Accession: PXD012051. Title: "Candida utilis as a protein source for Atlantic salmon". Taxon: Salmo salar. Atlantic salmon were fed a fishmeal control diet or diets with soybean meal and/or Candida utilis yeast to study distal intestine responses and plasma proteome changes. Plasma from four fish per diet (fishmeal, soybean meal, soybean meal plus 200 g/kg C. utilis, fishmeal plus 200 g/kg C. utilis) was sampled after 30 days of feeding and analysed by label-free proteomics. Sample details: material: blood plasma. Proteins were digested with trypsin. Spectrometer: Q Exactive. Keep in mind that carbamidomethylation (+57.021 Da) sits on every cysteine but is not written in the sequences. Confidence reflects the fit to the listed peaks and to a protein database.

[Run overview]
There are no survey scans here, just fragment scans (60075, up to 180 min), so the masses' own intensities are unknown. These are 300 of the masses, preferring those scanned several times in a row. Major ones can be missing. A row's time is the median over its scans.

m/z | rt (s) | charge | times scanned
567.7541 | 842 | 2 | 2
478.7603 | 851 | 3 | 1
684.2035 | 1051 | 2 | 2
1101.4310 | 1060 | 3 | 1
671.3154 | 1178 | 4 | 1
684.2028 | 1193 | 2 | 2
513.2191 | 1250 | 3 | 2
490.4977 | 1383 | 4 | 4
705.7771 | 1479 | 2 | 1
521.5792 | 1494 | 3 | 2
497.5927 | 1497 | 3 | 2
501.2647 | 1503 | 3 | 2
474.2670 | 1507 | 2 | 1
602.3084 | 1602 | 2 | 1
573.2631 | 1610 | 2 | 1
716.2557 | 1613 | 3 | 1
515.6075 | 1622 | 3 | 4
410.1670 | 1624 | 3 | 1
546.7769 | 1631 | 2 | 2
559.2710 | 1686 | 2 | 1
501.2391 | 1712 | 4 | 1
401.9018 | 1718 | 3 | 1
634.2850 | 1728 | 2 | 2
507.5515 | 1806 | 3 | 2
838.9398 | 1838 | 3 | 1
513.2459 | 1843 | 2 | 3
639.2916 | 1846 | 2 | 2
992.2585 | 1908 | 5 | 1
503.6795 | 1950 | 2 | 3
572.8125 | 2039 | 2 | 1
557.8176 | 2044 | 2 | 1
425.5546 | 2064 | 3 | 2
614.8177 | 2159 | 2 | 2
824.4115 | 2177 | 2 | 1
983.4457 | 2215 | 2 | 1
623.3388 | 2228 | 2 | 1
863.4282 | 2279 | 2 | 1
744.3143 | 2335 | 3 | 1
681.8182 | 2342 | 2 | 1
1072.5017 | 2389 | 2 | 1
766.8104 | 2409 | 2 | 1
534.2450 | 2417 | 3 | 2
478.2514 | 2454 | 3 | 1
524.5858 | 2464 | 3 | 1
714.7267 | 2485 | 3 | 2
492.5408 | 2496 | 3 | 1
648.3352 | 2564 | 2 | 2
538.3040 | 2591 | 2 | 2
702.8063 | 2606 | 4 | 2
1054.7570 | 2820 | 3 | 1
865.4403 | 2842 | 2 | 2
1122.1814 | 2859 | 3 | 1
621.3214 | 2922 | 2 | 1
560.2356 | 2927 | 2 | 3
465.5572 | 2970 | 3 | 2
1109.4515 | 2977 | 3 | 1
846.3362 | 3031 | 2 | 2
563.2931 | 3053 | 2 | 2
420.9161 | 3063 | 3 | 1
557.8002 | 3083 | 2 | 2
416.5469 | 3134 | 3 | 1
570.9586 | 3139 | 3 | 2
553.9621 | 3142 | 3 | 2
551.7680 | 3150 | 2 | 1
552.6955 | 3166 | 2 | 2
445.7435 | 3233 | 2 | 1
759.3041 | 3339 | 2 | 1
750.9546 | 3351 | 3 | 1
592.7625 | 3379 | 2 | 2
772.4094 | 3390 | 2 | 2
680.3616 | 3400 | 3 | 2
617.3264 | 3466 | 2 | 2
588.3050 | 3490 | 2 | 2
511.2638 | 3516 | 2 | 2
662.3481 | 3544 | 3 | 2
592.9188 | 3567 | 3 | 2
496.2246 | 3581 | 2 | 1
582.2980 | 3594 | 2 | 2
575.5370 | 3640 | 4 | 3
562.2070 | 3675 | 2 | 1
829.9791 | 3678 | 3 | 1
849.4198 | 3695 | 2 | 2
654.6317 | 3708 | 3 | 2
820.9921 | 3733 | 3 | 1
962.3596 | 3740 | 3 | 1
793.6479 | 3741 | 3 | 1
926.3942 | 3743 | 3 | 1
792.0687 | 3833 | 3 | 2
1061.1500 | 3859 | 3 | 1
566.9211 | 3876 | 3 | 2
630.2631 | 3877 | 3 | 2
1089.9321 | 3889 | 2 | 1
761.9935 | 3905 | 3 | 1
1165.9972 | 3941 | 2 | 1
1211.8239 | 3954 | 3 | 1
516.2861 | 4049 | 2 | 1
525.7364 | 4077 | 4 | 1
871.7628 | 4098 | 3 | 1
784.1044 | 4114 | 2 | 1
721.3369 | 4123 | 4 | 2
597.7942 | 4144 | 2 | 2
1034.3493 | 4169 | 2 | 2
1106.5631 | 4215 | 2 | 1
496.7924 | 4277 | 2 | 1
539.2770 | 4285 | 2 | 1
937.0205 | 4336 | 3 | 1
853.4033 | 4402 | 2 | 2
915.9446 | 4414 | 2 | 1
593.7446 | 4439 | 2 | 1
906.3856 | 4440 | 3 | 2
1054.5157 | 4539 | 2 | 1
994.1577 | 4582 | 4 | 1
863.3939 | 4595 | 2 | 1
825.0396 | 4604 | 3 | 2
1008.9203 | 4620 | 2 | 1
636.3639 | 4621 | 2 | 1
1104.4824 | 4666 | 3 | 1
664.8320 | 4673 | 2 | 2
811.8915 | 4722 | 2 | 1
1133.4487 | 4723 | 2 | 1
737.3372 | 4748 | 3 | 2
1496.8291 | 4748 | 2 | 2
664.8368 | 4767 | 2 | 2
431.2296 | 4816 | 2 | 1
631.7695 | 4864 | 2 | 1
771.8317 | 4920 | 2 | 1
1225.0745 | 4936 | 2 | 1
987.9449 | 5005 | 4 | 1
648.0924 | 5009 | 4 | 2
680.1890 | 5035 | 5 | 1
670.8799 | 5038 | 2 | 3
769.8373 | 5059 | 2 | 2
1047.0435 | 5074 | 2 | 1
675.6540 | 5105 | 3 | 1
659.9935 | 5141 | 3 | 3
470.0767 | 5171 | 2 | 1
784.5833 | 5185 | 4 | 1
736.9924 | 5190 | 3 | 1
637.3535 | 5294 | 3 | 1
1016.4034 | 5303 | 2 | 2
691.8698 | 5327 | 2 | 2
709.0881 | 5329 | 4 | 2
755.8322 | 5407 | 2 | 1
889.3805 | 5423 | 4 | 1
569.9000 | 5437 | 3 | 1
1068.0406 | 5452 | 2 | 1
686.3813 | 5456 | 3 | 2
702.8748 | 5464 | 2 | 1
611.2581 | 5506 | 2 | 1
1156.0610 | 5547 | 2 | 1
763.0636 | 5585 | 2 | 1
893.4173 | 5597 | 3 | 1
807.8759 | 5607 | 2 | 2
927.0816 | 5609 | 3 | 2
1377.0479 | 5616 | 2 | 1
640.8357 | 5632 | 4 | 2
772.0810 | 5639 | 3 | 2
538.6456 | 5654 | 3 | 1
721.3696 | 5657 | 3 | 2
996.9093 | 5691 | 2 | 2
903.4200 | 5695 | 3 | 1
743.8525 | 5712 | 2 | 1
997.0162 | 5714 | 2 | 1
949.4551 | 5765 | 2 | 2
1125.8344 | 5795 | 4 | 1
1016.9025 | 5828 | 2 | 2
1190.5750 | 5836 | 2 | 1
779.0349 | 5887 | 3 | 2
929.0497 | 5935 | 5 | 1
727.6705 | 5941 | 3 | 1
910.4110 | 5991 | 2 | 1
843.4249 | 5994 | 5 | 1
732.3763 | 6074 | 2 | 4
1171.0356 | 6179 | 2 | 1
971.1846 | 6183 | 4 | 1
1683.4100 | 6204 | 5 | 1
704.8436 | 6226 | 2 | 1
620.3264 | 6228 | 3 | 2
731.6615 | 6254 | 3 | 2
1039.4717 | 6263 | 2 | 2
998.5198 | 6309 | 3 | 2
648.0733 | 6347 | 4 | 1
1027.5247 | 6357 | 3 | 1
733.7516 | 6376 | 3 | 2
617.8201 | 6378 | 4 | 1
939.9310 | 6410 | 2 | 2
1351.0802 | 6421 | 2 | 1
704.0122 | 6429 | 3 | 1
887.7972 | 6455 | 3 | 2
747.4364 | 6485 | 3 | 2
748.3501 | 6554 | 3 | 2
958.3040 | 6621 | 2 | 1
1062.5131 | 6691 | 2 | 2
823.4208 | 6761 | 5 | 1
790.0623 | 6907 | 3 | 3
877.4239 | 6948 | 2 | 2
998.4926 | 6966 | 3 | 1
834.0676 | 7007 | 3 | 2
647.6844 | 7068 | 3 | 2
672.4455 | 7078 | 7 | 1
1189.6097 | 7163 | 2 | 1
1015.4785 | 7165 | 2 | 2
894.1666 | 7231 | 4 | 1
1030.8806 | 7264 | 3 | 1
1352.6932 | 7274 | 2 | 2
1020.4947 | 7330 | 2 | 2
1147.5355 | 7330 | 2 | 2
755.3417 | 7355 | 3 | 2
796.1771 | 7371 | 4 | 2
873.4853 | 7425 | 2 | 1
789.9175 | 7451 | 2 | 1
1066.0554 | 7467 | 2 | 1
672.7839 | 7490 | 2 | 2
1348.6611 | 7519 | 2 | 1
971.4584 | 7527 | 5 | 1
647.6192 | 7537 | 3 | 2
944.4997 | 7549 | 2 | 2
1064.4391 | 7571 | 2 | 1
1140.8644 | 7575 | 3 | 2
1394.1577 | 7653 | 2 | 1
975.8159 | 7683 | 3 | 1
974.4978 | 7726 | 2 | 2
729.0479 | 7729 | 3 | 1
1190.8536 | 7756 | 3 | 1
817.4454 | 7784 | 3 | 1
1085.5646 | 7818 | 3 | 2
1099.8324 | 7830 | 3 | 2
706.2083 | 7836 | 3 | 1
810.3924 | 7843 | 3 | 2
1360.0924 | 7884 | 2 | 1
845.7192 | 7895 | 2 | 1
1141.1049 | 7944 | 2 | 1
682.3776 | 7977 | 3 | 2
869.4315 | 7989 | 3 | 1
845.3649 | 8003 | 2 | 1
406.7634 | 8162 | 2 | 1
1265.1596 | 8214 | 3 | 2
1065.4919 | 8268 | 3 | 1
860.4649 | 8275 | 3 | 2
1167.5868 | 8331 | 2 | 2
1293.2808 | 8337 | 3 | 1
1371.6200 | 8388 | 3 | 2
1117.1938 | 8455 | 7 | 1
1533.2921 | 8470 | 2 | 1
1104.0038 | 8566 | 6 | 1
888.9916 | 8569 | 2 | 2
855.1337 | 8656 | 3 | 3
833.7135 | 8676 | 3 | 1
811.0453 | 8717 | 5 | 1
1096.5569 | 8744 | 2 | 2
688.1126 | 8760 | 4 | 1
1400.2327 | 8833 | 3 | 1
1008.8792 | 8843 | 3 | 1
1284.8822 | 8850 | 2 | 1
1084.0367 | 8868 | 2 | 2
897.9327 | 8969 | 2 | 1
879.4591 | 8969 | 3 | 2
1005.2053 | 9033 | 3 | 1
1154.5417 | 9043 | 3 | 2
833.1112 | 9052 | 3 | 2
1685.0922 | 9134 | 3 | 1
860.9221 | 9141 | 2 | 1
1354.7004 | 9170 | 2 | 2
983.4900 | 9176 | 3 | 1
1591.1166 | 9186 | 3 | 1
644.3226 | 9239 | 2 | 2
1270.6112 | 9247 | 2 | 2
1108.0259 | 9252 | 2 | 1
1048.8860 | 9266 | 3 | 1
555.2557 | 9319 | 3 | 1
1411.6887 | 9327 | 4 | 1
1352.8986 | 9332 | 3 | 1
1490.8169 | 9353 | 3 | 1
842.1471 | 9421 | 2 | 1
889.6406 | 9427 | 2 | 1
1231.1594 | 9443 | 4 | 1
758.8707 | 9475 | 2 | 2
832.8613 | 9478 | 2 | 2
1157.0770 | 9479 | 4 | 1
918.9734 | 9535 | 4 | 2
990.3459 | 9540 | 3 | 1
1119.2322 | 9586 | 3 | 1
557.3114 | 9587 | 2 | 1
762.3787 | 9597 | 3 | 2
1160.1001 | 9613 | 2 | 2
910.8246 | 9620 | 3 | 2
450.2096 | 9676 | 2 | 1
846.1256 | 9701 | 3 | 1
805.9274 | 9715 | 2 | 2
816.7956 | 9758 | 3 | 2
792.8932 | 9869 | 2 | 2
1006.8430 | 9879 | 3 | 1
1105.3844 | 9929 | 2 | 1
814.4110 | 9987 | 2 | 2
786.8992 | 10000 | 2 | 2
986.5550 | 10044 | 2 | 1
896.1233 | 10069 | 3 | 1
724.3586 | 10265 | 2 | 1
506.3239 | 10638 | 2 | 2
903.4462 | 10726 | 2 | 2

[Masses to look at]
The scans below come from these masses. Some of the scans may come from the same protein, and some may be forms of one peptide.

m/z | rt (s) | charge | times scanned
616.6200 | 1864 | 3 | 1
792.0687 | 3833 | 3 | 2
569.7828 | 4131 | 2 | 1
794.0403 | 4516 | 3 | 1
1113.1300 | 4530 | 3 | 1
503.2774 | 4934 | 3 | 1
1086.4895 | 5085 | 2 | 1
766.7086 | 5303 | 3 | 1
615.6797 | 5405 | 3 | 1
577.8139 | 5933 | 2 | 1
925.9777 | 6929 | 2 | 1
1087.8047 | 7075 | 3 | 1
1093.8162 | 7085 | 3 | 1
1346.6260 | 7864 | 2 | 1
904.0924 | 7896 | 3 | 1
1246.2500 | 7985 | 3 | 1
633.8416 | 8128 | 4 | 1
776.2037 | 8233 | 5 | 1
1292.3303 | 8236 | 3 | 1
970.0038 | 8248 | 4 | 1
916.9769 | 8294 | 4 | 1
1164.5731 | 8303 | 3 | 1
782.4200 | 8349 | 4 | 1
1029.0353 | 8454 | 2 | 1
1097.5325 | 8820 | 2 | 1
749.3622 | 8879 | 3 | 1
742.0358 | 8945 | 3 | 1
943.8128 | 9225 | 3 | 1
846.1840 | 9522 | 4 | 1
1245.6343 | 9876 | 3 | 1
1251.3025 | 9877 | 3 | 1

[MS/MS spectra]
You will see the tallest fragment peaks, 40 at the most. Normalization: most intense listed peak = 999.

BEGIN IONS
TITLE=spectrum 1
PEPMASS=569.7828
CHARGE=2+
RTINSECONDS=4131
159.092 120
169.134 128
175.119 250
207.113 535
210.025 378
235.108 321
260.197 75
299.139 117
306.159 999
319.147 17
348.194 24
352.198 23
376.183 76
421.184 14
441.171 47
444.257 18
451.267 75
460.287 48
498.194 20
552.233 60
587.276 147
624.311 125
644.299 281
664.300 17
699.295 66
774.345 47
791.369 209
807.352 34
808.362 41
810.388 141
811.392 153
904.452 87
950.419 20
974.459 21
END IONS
Call: SFLFGPNNDK, 0.99
Peak annotations:
207.113	a2
235.108	b2
348.194	b3
376.183	y3
441.171	internal PNND
587.276	y5
644.299	y6
774.345	y7-NH3
791.369	y7
904.452	y8

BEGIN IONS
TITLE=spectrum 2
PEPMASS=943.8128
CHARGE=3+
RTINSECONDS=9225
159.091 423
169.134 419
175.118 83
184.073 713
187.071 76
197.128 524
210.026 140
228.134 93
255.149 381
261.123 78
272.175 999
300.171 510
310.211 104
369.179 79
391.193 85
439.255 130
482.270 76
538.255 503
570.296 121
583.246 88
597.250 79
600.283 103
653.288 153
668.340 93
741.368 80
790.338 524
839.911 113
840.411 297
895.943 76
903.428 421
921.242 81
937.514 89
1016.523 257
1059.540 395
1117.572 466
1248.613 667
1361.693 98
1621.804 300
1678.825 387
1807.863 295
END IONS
Call: WLLNGEPVIEGPYIMTLIHDFSER, 0.99
Peak annotations:
159.091	imm W
169.134	internal PV-CO
175.118	y1
187.071	internal GE
197.128	internal PV
228.134	internal LN
261.123	y4-NH3²⁺
272.175	a2
300.171	b2
310.211	internal PVI
391.193	y3
439.255	internal EPVI
538.255	y4
653.288	y5
790.338	y6
839.911	y14²⁺
903.428	y7
1016.523	y8
1117.572	y9
1248.613	y10
1361.693	y11
1621.804	y13
1678.825	y14
1807.863	y15

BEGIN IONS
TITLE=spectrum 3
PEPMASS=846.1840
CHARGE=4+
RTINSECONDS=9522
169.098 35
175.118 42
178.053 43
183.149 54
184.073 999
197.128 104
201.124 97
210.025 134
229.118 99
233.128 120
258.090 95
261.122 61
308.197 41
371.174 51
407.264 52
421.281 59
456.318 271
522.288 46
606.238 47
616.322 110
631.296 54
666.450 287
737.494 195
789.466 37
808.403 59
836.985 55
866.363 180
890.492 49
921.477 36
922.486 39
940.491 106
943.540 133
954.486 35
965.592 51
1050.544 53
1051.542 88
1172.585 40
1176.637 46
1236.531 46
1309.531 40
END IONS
Call: VEDFDPYPCLPYPPIIEEELEVAPLPVLK, 0.90
Peak annotations:
201.124	a2
229.118	b2
308.197	internal PPI
371.174	internal PCL
407.264	internal PLPV
421.281	internal PPII
456.318	y4
606.238	b5
666.450	y6
737.494	y7
866.363	b7
943.540	y17²⁺
965.592	y9
1236.531	b10

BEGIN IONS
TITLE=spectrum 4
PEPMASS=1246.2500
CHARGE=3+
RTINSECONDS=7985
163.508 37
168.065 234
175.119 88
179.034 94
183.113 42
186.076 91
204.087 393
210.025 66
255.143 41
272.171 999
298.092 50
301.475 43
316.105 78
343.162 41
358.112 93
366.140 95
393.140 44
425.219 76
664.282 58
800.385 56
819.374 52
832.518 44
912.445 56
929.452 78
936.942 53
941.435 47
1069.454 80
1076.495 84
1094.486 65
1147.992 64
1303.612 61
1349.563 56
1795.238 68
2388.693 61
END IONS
Call: YGGDADAGELREDILDINSEADLNLFEGDIAGDPR at M+1, 0.55
Peak annotations:
175.119	y1
255.143	y2-NH3
272.171	y2
343.162	internal DIN
393.140	b4
800.385	y8
1076.495	y10
1094.486	b21-NH3²⁺
1303.612	y12
1349.563	b13

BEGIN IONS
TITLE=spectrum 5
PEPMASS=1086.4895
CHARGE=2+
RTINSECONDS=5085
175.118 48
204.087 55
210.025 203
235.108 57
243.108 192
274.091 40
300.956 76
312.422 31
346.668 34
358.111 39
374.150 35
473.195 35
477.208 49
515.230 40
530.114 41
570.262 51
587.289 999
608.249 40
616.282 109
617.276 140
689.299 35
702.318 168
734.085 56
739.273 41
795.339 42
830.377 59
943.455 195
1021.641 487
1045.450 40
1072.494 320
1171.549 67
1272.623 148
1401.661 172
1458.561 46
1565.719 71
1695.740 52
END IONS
Call: SFNQMYETVELQDPNSNR, 0.99
Peak annotations:
175.118	y1
235.108	b2
243.108	internal NQ
374.150	internal NQM
477.208	b4
570.262	y5-NH3
587.289	y5
608.249	b5
702.318	y6
830.377	y7
943.455	y8
1072.494	y9
1171.549	y10
1272.623	y11
1401.661	y12
1695.740	y14

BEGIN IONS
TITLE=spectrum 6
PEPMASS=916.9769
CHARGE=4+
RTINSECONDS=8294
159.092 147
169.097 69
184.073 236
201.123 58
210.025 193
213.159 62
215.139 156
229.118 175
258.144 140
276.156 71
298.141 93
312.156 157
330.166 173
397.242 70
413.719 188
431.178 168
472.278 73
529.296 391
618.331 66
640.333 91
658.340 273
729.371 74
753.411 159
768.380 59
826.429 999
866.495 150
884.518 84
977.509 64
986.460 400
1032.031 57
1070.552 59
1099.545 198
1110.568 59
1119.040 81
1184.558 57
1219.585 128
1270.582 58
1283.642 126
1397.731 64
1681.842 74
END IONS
Call: IDTIVQTLLVEAEGTQETVSHNALLCPAEGPVEK at M+3, 0.80; else IDTIVQTLLVEAEGTQETVSHN(deam)ALLCPAEGPVEK at M+2, 0.10
Deamidation and a 13C precursor both add about 1 Da.
Peak annotations (top candidate):
169.097	internal PA
201.123	a2
213.159	internal IV
215.139	internal TI
229.118	b2
258.144	y2-H2O
276.156	y2
298.141	internal PAE
312.156	b3-H2O
330.166	b3
413.719	y8²⁺
472.278	y4
529.296	y5
640.333	y6-H2O
658.340	y6
729.371	y7
753.411	b7-H2O
826.429	y8
866.495	b8-H2O
884.518	b8
986.460	y9
1099.545	y10
1119.040	y21²⁺

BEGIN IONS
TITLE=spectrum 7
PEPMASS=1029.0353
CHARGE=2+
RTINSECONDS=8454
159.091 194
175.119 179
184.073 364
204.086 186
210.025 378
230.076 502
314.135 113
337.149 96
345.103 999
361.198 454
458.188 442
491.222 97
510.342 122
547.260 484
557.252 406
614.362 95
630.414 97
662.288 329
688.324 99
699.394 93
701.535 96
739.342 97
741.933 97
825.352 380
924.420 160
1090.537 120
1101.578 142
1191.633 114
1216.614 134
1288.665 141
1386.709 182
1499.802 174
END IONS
Call: NDDLVIVADFDDLTHLLK at M+1, 0.90
Peak annotations:
230.076	b2
345.103	b3
458.188	b4
510.342	y4
557.252	b5
1101.578	y9
1216.614	y10
1386.709	y12
1499.802	y13

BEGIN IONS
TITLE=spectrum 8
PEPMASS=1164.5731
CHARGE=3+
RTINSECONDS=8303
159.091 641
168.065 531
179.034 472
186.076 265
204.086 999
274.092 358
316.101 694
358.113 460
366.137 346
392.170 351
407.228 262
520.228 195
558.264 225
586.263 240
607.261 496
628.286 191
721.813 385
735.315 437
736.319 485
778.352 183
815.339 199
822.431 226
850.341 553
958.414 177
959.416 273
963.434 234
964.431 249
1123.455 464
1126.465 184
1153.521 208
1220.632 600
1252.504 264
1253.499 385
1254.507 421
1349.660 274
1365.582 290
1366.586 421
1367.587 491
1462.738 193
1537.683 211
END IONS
Call: TM(ox)SPAHSSPQLSSDIVFDILEGNVQNSFDIVK, 0.90
Peak annotations:
721.813	b14²⁺
778.352	b15²⁺
815.339	b8
822.431	y7
1153.521	b11
1220.632	y11
1349.660	y12
1462.738	y13
1537.683	b15-H2O

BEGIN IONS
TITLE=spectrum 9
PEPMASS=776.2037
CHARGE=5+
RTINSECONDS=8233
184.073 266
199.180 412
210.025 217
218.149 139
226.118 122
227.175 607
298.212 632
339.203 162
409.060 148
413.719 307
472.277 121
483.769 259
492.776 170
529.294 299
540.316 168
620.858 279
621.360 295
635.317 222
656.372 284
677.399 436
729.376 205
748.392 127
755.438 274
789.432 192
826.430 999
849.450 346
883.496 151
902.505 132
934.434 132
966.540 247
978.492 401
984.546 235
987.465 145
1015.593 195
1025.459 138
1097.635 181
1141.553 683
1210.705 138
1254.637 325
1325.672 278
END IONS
Call: GRIDTIVQTLLVEAEGTQETVSHNALLCPAEGPVEK at M+2, 0.80; else GRIDTIVQTLLVEAEGTQETVSHN(deam)ALLCPAEGPVEK at M+1, 0.05
Deamidation and a 13C precursor both add about 1 Da.
Peak annotations (top candidate):
298.212	internal ALL
413.719	y8²⁺
472.277	y4
483.769	b9-H2O²⁺
492.776	b9²⁺
529.294	y5
540.316	b10-H2O²⁺
656.372	b6
729.376	y7
755.438	b7
826.430	y8
883.496	b8
966.540	b9-H2O
984.546	b9
1097.635	b10
1210.705	b11

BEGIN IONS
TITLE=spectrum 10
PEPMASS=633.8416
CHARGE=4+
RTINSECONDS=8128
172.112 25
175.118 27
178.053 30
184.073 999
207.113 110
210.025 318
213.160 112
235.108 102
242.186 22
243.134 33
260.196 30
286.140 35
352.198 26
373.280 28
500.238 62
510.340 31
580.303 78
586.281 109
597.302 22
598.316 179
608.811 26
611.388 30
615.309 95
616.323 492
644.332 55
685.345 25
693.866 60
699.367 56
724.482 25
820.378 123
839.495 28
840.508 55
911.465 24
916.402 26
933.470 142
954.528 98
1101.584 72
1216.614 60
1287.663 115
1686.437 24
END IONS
Call: SFLKNDDLVIVADFDDLTHLLK at M+1, 0.99
Peak annotations:
207.113	a2
235.108	b2
242.186	y2-H2O
260.196	y2
286.140	internal VAD
352.198	internal LTH
373.280	y3
510.340	y4
608.811	y10²⁺
611.388	y5
644.332	y11²⁺
685.345	y12-NH3²⁺
693.866	y12²⁺
724.482	y6
820.378	b7
839.495	y7
933.470	b8
954.528	y8
1101.584	y9
1216.614	y10
1287.663	y11

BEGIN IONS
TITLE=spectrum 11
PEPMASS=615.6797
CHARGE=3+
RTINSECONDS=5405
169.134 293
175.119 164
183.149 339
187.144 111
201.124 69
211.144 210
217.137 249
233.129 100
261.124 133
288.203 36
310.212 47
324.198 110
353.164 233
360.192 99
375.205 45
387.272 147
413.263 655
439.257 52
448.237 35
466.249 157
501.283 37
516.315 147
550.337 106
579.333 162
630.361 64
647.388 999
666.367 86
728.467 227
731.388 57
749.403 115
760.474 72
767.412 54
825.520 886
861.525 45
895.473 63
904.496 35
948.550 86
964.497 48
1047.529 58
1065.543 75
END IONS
Call: not identified

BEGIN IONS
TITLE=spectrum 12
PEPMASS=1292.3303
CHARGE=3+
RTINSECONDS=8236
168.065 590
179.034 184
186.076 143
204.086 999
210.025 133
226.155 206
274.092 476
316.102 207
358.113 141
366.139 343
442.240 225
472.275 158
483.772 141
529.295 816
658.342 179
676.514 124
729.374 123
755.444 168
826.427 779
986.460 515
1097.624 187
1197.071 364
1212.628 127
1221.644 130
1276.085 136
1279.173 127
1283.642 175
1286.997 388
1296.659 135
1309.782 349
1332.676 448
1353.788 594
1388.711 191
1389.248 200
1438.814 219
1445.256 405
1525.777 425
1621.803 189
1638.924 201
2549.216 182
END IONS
Call: GRIDTIVQTLLVEAEGTQETVSHNALLCPAEGPVEK, 0.90
Peak annotations:
442.240	b4
472.275	y4
483.772	b9-H2O²⁺
529.295	y5
658.342	y6
729.374	y7
755.444	b7
826.427	y8
986.460	y9
1097.624	b10
1212.628	y11
1283.642	y12
1296.659	b24²⁺
1309.782	b12
1388.711	b26²⁺
1438.814	b13
1445.256	b27²⁺
1621.803	y15
1638.924	b15
2549.216	y24-NH3

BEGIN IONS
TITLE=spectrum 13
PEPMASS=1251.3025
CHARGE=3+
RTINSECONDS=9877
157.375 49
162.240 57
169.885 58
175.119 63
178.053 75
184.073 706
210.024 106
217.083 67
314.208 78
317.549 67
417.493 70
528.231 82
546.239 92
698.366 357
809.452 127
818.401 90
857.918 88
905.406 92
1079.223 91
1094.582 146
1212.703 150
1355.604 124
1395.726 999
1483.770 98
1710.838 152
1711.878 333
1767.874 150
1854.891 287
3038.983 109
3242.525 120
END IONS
Call: TDSLEVEM(ox)TSYVLLALLSGPSMPGFGLDYSTAIVR at M+3, 0.85
Peak annotations:
175.119	y1
217.083	b2
314.208	internal LLS
528.231	b5-H2O
546.239	b5
698.366	y13²⁺
809.452	y7
1094.582	y10
1395.726	y13
1710.838	y16
1767.874	y17
1854.891	y18

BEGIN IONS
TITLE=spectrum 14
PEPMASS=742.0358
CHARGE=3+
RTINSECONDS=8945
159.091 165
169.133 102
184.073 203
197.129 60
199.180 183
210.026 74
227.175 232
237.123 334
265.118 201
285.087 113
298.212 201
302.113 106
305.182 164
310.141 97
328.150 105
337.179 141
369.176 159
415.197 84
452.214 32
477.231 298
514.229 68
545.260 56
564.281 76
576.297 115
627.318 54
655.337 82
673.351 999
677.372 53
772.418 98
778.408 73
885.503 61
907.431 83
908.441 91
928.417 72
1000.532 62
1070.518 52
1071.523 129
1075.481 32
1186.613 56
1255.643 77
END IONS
Call: TYFPETWIWDLVPVGDTGK, 0.99
Peak annotations:
159.091	imm W
169.133	internal VP-CO
197.129	internal VP
237.123	a2
265.118	b2
302.113	internal WD
305.182	y3
310.141	internal PET-H2O
328.150	internal PET
337.179	y7²⁺
369.176	internal PVGD
415.197	internal IWD
477.231	y5
514.229	internal PETW
576.297	y6
627.318	internal PETWI
655.337	y7-H2O
673.351	y7
772.418	y8
885.503	y9
1000.532	y10
1186.613	y11
Probable second peptide in the scan: LLALYETISQAMK (2+), giving b2 227.175, b3 298.212, y5 564.281, y7 778.408, y9 1070.518

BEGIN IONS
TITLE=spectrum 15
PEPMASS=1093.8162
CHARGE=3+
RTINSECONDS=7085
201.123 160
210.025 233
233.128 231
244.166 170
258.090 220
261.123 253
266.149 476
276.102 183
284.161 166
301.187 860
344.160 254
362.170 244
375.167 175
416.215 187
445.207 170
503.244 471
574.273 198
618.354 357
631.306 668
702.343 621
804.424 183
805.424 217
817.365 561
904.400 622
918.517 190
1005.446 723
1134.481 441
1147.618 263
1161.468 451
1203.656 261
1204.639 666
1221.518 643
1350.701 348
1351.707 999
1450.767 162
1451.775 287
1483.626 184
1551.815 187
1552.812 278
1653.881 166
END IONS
Call: GSMVQDDEIDAPVSVAYM(ox)MSETSDAGASDGPK at M+3, 0.45; else GSMVQDDEIDAPVSVAYMM(ox)SETSDAGASDGPK at M+3, 0.40
The doubt is over which residue is modified.
Peak annotations (top candidate):
244.166	y2
258.090	b3-H2O
276.102	b3
284.161	y3-NH3
301.187	y3
375.167	b4
416.215	y4
503.244	y5
574.273	y6
631.306	y7
702.343	y8
817.365	y9
904.400	y10
1005.446	y11
1134.481	y12
1161.468	b11
1221.518	y13

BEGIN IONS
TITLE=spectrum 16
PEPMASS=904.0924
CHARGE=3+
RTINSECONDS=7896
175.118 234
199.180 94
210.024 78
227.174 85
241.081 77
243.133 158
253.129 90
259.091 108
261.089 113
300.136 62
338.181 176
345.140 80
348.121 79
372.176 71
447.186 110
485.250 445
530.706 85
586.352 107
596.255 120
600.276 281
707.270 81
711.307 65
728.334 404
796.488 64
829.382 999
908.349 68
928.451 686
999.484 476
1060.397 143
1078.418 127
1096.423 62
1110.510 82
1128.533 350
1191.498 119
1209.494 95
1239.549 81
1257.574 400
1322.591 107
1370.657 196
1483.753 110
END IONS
Call: VSMEM(ox)EGGSSTILLEEAVTQDFYR at M+2, 0.95
Peak annotations:
175.118	y1
199.180	internal IL-CO
227.174	internal IL
241.081	internal EE-H2O
243.133	internal LE
259.091	internal EE
261.089	internal ME
300.136	b3-H2O
338.181	y2
345.140	internal TQD
348.121	internal SME
372.176	internal LEE
447.186	b4
485.250	y3
600.276	y4
711.307	y5-NH3
728.334	y5
829.382	y6
928.451	y7
999.484	y8
1110.510	y9-H2O
1128.533	y9
1257.574	y10
1370.657	y11
1483.753	y12

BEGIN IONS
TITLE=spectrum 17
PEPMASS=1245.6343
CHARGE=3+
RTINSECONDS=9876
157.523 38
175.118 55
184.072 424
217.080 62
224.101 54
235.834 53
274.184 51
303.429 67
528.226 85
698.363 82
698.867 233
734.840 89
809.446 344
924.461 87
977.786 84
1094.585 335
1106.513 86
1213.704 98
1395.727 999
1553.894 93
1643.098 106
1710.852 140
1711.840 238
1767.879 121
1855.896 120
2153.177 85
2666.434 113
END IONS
Call: TDSLEVEMTSYVLLALLSGPSMPGFGLDYSTAIVR at M+2, 0.90
Peak annotations:
175.118	y1
217.080	b2
274.184	y2
528.226	b5-H2O
698.363	y13²⁺
698.867	y13²⁺+i
809.446	y7
924.461	y8
1094.585	y10
1395.727	y13
1710.852	y16
1767.879	y17

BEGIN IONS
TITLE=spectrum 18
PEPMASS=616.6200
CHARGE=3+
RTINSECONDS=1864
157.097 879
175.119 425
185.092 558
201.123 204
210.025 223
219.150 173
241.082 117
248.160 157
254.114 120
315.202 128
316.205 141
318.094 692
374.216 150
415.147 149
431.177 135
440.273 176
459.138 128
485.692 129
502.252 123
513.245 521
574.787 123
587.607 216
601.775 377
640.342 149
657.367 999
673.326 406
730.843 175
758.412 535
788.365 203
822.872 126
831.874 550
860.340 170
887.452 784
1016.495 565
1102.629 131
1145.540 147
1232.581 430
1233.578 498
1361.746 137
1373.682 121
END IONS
Call: SPSDDLSEEETPRQEK at M+1, 0.99
Peak annotations:
157.097	a2
185.092	b2
201.123	internal LS
254.114	b3-H2O
318.094	internal SDD
415.147	internal PSDD
431.177	internal SDDL
640.342	y5-NH3
657.367	y5
673.326	y11²⁺
730.843	y12²⁺
758.412	y6
788.365	y13²⁺
822.872	y14-H2O²⁺
831.874	y14²⁺
887.452	y7
1016.495	y8
1145.540	y9
1232.581	y10
1233.578	y10+i

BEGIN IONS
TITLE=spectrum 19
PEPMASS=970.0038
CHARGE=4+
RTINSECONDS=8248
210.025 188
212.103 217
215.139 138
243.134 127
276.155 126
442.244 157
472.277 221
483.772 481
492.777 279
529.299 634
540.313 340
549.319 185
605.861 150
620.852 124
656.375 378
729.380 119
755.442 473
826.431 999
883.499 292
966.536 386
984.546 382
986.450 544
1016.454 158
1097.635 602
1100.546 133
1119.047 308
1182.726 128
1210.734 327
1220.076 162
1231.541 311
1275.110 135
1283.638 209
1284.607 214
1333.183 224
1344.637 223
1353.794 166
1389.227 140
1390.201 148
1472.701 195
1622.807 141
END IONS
Call: GRIDTIVQTLLVEAEGTQETVSHNALLCPAEGPVEK at M+2, 0.85
Peak annotations:
215.139	internal TI
276.155	y2
442.244	b4
472.277	y4
483.772	b9-H2O²⁺
492.777	b9²⁺
529.299	y5
540.313	b10-H2O²⁺
549.319	b10²⁺
605.861	b11²⁺
656.375	b6
729.380	y7
755.442	b7
826.431	y8
883.499	b8
966.536	b9-H2O
984.546	b9
1097.635	b10
1119.047	y21²⁺

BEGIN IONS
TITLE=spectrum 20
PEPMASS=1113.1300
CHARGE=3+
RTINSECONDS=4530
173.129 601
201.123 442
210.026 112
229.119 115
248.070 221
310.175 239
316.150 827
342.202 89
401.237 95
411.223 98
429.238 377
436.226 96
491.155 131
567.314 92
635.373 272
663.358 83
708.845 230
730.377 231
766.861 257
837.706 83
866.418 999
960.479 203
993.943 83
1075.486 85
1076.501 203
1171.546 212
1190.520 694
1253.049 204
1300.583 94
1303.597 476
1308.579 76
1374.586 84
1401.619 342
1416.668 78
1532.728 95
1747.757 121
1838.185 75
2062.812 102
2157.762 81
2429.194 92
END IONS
Call: SCQDVDECVTGTHTCSVTESCFNVQGGFR, 0.90
Peak annotations:
248.070	b2
436.226	y4
491.155	b4
663.358	y6
1171.546	y10
1300.583	y11
1374.586	y24²⁺
1401.619	y12
1747.757	y15

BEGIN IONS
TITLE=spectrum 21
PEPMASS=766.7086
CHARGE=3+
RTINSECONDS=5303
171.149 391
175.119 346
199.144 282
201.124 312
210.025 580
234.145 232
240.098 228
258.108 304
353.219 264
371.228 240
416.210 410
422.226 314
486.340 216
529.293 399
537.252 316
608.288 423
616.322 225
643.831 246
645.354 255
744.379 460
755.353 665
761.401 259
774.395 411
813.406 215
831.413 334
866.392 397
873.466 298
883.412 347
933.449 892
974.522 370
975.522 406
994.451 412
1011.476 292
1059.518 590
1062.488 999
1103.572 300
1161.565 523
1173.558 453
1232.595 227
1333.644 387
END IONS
Call: no confident match

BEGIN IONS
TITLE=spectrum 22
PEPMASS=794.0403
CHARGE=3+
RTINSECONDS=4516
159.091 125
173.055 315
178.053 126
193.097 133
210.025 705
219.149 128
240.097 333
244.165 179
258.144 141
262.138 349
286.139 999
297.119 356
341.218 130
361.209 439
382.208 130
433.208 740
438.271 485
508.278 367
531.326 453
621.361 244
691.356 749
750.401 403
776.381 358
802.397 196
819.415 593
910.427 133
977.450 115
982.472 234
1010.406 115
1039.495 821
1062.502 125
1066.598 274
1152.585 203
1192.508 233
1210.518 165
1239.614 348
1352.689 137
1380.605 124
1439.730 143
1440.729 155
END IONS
Call: EQGLTCDHSLSLGYQCGLVSR, 0.90
Peak annotations:
240.097	b2-H2O
258.144	internal SLG
297.119	b3-H2O
531.326	y5
691.356	y6
802.397	y7-NH3
819.415	y7
982.472	y8
1010.406	b9-H2O
1039.495	y9
1152.585	y10
1210.518	b11-H2O
1239.614	y11
1352.689	y12
1380.605	b13-H2O
1439.730	y13
1440.729	y13+i

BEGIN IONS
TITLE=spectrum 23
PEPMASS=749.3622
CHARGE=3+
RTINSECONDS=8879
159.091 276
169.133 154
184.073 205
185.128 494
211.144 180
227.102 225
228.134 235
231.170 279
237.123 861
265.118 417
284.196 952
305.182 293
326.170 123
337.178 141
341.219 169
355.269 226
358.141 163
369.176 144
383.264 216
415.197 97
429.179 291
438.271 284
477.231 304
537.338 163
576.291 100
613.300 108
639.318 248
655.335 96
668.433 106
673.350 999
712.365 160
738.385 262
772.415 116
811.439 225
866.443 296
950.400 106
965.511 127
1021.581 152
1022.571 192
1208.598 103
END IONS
Call: TYFPETWIWDLVPVGDTGK + a sodium ion in place of a proton (+21.982 Da) (site open), 0.40
Peak annotations:
159.091	imm W
237.123	a2
265.118	b2
305.182	y3
337.178	y7²⁺
369.176	internal PVGD
477.231	y5
576.291	y6
655.335	y7-H2O
673.350	y7
772.415	y8
1208.598	y11

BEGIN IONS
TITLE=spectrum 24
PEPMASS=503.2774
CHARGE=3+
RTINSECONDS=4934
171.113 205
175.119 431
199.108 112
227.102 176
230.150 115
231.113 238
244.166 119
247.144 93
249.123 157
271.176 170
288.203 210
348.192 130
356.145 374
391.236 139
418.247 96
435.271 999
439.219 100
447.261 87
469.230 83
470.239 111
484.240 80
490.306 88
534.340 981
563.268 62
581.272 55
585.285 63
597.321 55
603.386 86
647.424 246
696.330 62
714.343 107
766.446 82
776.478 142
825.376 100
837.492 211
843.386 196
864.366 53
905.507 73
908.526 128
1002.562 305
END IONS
Call: EFTKPEEIVFLR, 0.99
Peak annotations:
175.119	y1
199.108	internal PE-CO
227.102	internal PE
230.150	internal TK
247.144	internal VF
249.123	a2
271.176	y2-NH3
288.203	y2
356.145	internal PEE
418.247	y3-NH3
435.271	y3
469.230	internal PEEI
484.240	internal KPEE
534.340	y4
647.424	y5
714.343	b6-H2O
843.386	b7-H2O
905.507	y7
1002.562	y8

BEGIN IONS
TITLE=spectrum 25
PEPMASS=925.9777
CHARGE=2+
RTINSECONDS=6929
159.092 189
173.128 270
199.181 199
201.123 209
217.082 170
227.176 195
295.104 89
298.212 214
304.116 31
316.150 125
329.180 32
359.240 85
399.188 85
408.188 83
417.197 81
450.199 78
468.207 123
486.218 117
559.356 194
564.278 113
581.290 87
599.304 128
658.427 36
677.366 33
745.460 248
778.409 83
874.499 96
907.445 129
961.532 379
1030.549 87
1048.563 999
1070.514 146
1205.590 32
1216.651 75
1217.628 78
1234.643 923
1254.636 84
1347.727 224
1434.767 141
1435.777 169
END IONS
Call: SLDTSLWSSESVSLLAR, 0.99
Peak annotations:
159.092	imm W
173.128	a2
199.181	internal LL-CO
201.123	b2
217.082	internal DT
227.176	internal LL
298.212	internal LLA
304.116	internal DTS
316.150	b3
359.240	y3
399.188	b4-H2O
417.197	b4
486.218	b5-H2O
559.356	y5
599.304	b6-H2O
658.427	y6
745.460	y7
874.499	y8
961.532	y9
1030.549	y10-H2O
1048.563	y10
1234.643	y11
1347.727	y12
1434.767	y13
1435.777	y13+i

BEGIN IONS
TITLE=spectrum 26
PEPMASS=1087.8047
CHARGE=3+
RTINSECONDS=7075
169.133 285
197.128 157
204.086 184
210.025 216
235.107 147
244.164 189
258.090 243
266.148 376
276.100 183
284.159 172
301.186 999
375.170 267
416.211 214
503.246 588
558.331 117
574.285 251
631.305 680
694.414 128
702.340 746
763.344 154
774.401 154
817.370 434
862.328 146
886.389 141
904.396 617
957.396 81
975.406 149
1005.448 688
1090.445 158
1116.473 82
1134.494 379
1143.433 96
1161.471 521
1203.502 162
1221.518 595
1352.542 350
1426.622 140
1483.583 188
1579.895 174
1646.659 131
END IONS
Call: GSMVQDDEIDAPVSVAYMMSETSDAGASDGPK at M+1, 0.99
Peak annotations:
169.133	internal PV-CO
197.128	internal PV
235.107	internal AY
244.164	y2
258.090	b3-H2O
276.100	b3
284.159	y3-NH3
301.186	y3
375.170	b4
416.211	y4
503.246	y5
574.285	y6
631.305	y7
702.340	y8
817.370	y9
862.328	b8
886.389	y10-H2O
904.396	y10
957.396	b9-H2O
975.406	b9
1005.448	y11
1090.445	b10
1116.473	y12-H2O
1134.494	y12
1161.471	b11
1203.502	y13-H2O
1221.518	y13
1352.542	y14
1426.622	b14-H2O
1483.583	y15
1646.659	y16

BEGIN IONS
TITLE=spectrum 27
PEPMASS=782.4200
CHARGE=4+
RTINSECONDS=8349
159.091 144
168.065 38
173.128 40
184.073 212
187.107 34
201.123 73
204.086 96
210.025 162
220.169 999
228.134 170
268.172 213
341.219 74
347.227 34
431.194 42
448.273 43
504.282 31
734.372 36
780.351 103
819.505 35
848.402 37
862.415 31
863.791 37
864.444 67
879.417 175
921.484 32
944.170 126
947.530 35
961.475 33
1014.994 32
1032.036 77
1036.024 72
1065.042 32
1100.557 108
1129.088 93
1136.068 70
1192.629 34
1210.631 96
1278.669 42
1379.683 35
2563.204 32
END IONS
Call: none found

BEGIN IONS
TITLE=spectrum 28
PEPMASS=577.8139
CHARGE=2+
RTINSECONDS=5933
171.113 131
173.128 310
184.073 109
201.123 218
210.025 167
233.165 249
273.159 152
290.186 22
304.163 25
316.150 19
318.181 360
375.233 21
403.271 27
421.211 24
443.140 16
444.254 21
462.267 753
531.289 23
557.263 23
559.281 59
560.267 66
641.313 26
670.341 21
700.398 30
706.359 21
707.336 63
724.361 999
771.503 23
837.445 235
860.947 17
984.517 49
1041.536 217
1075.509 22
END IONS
Call: IGFIFN(deam)SISR, 0.99
Peak annotations:
171.113	b2
173.128	internal SI-CO
201.123	internal SI
290.186	a3
316.150	internal N(deam)SI
318.181	b3
375.233	y3
444.254	y4-H2O
462.267	y4
559.281	y5-H2O
560.267	y5-NH3
707.336	y6-NH3
724.361	y6
837.445	y7
984.517	y8
1041.536	y9

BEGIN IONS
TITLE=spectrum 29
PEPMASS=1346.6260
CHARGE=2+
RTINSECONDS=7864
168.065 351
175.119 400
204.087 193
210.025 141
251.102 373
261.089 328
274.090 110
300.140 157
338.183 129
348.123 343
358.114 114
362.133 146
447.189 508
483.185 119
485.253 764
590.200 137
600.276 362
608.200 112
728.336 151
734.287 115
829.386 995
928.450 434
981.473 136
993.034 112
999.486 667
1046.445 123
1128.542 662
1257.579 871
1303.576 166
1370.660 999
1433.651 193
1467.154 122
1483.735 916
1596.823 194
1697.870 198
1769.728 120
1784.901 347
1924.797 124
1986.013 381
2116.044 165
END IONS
Call: VSMEMEGGSSTILLEEAVTQDFYR, 0.99
Peak annotations:
175.119	y1
261.089	internal ME
300.140	b3-H2O
338.183	y2
348.123	internal SME
447.189	b4
485.253	y3
600.276	y4
728.336	y5
829.386	y6
928.450	y7
981.473	y8-H2O
999.486	y8
1128.542	y9
1257.579	y10
1370.660	y11
1483.735	y12
1596.823	y13
1697.870	y14
1784.901	y15

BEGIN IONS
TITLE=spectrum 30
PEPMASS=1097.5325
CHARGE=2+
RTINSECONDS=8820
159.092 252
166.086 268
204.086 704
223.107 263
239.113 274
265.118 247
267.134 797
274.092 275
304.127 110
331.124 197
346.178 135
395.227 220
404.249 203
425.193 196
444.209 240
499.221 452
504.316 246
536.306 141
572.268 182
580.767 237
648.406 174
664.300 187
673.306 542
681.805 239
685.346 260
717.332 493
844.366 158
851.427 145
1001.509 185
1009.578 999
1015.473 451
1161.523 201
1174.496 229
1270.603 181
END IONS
Call: AAVSDQLDNTYTTALLSYTF, 0.90
Peak annotations:
166.086	y1
267.134	y2
331.124	internal SDQ
444.209	b5
499.221	y4-H2O
572.268	b6
685.346	b7
1015.473	b10

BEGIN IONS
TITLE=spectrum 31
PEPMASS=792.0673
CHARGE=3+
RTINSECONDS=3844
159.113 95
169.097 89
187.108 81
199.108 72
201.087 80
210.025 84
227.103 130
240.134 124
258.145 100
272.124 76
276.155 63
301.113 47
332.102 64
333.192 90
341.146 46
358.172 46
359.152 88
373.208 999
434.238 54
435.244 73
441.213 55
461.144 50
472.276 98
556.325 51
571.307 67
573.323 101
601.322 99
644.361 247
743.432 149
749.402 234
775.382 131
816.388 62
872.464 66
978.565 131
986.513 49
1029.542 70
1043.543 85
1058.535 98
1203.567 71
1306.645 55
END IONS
Call: VSAEALKTEELCGNEVATVPEK, 0.99
Peak annotations:
159.113	a2
169.097	b2-H2O
187.108	b2
199.108	internal PE-CO
201.087	internal AE
227.103	internal PE
240.134	b3-H2O
258.145	b3
272.124	internal AEA
276.155	y2
301.113	internal GNE
332.102	internal CGN
373.208	y3
461.144	internal CGNE
472.276	y4
571.307	b6
573.323	y5
644.361	y6
743.432	y7
816.388	b15²⁺
872.464	y8
986.513	y9
1043.543	y10
1058.535	b10
1203.567	y11

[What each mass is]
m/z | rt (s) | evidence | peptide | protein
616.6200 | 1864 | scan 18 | SPSDDLSEEETPRQEK at M+1 | mep1a.2
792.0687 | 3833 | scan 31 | VSAEALKTEELCGNEVATVPEK | Alpha-2-macroglobulin (A0ABM3DLD8)
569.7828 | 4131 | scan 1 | SFLFGPNNDK | Alpha-2-macroglobulin (A0ABM3DLD8)
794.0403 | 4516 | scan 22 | EQGLTCDHSLSLGYQCGLVSR | FBLN1
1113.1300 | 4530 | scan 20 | SCQDVDECVTGTHTCSVTESCFNVQGGFR | FBLN1
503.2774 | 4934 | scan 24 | EFTKPEEIVFLR | FBLN1
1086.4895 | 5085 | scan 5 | SFNQMYETVELQDPNSNR | Alpha-2-macroglobulin (A0ABM3DLD8)
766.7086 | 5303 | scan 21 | not assigned | -
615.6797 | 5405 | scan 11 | not assigned | -
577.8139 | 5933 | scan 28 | IGFIFN(deam)SISR | FBLN1
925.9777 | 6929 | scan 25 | SLDTSLWSSESVSLLAR | Alpha-2-macroglobulin (A0ABM3DLD8)
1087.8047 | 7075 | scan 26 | GSMVQDDEIDAPVSVAYMMSETSDAGASDGPK at M+1 | Alpha-2-macroglobulin (A0ABM3DLD8)
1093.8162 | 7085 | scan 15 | GSMVQDDEIDAPVSVAYM(ox)MSETSDAGASDGPK at M+3 (site uncertain) | Alpha-2-macroglobulin (A0ABM3DLD8)
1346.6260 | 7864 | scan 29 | VSMEMEGGSSTILLEEAVTQDFYR | Alpha-2-macroglobulin (A0ABM3DLD8)
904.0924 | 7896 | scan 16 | VSMEM(ox)EGGSSTILLEEAVTQDFYR at M+2 | Alpha-2-macroglobulin (A0ABM3DLD8)
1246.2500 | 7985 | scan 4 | YGGDADAGELREDILDINSEADLNLFEGDIAGDPR at M+1 (uncertain) | mep1a.2, if the peptide is right
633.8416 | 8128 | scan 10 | SFLKNDDLVIVADFDDLTHLLK at M+1 | mep1a.2
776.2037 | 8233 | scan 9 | GRIDTIVQTLLVEAEGTQETVSHNALLCPAEGPVEK at M+2 (uncertain) | Alpha-2-macroglobulin (A0ABM3DLD8)
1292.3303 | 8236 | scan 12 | GRIDTIVQTLLVEAEGTQETVSHNALLCPAEGPVEK | Alpha-2-macroglobulin (A0ABM3DLD8)
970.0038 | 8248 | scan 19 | GRIDTIVQTLLVEAEGTQETVSHNALLCPAEGPVEK at M+2 | Alpha-2-macroglobulin (A0ABM3DLD8)
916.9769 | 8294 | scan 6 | IDTIVQTLLVEAEGTQETVSHNALLCPAEGPVEK at M+3 (uncertain) | Alpha-2-macroglobulin (A0ABM3DLD8)
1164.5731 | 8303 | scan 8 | TM(ox)SPAHSSPQLSSDIVFDILEGNVQNSFDIVK | FBLN1
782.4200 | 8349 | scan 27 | not assigned | -
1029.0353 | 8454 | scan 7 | NDDLVIVADFDDLTHLLK at M+1 | mep1a.2
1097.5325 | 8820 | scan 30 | AAVSDQLDNTYTTALLSYTF | Alpha-2-macroglobulin (A0ABM3DLD8)
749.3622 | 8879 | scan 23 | TYFPETWIWDLVPVGDTGK with a sodium ion in place of a proton (+21.982 Da) (unlocalised) (only a guess) | Alpha-2-macroglobulin (A0ABM3DLD8), if the peptide is right
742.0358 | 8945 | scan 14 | TYFPETWIWDLVPVGDTGK | Alpha-2-macroglobulin (A0ABM3DLD8)
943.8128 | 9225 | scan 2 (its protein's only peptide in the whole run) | WLLNGEPVIEGPYIMTLIHDFSER | Tyrosine-protein kinase receptor (A0A1S3NLX7) (rests on one peptide)
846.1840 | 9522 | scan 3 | VEDFDPYPCLPYPPIIEEELEVAPLPVLK | Alpha-2-macroglobulin (A0ABM3DLD8)
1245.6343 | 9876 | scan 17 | TDSLEVEMTSYVLLALLSGPSMPGFGLDYSTAIVR at M+2 | Alpha-2-macroglobulin (A0ABM3DLD8)
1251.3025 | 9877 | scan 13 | TDSLEVEM(ox)TSYVLLALLSGPSMPGFGLDYSTAIVR at M+3 | Alpha-2-macroglobulin (A0ABM3DLD8)

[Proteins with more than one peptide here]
- Scans 1, 3, 5, 6, 9, 12, 13, 14, 15, 16, 17, 19, 25, 26, 29, 30 and 31: 12 peptides of Alpha-2-macroglobulin (LOC106580937, A0ABM3DLD8). These scans cover residues 62-85, 156-173, 406-422, 636-664, 681-690, 725-756, 761-779, 899-956, 1155-1174 and 1213-1247 of its 1519 residues. Scan 23 may belong here too.
- Scans 7, 10 and 18: 3 peptides of Meprin A subunit (mep1a.2, A0A1S3MAL5). These scans cover residues 574-595 and 604-619 of its 709 residues. Scan 4 may belong here too.
- Scans 8, 20, 22, 24 and 28: 5 peptides of Fibulin-1 (FBLN1, B5X3N0). These scans cover residues 113-133, 373-382, 509-537 and 596-639 of its 693 residues.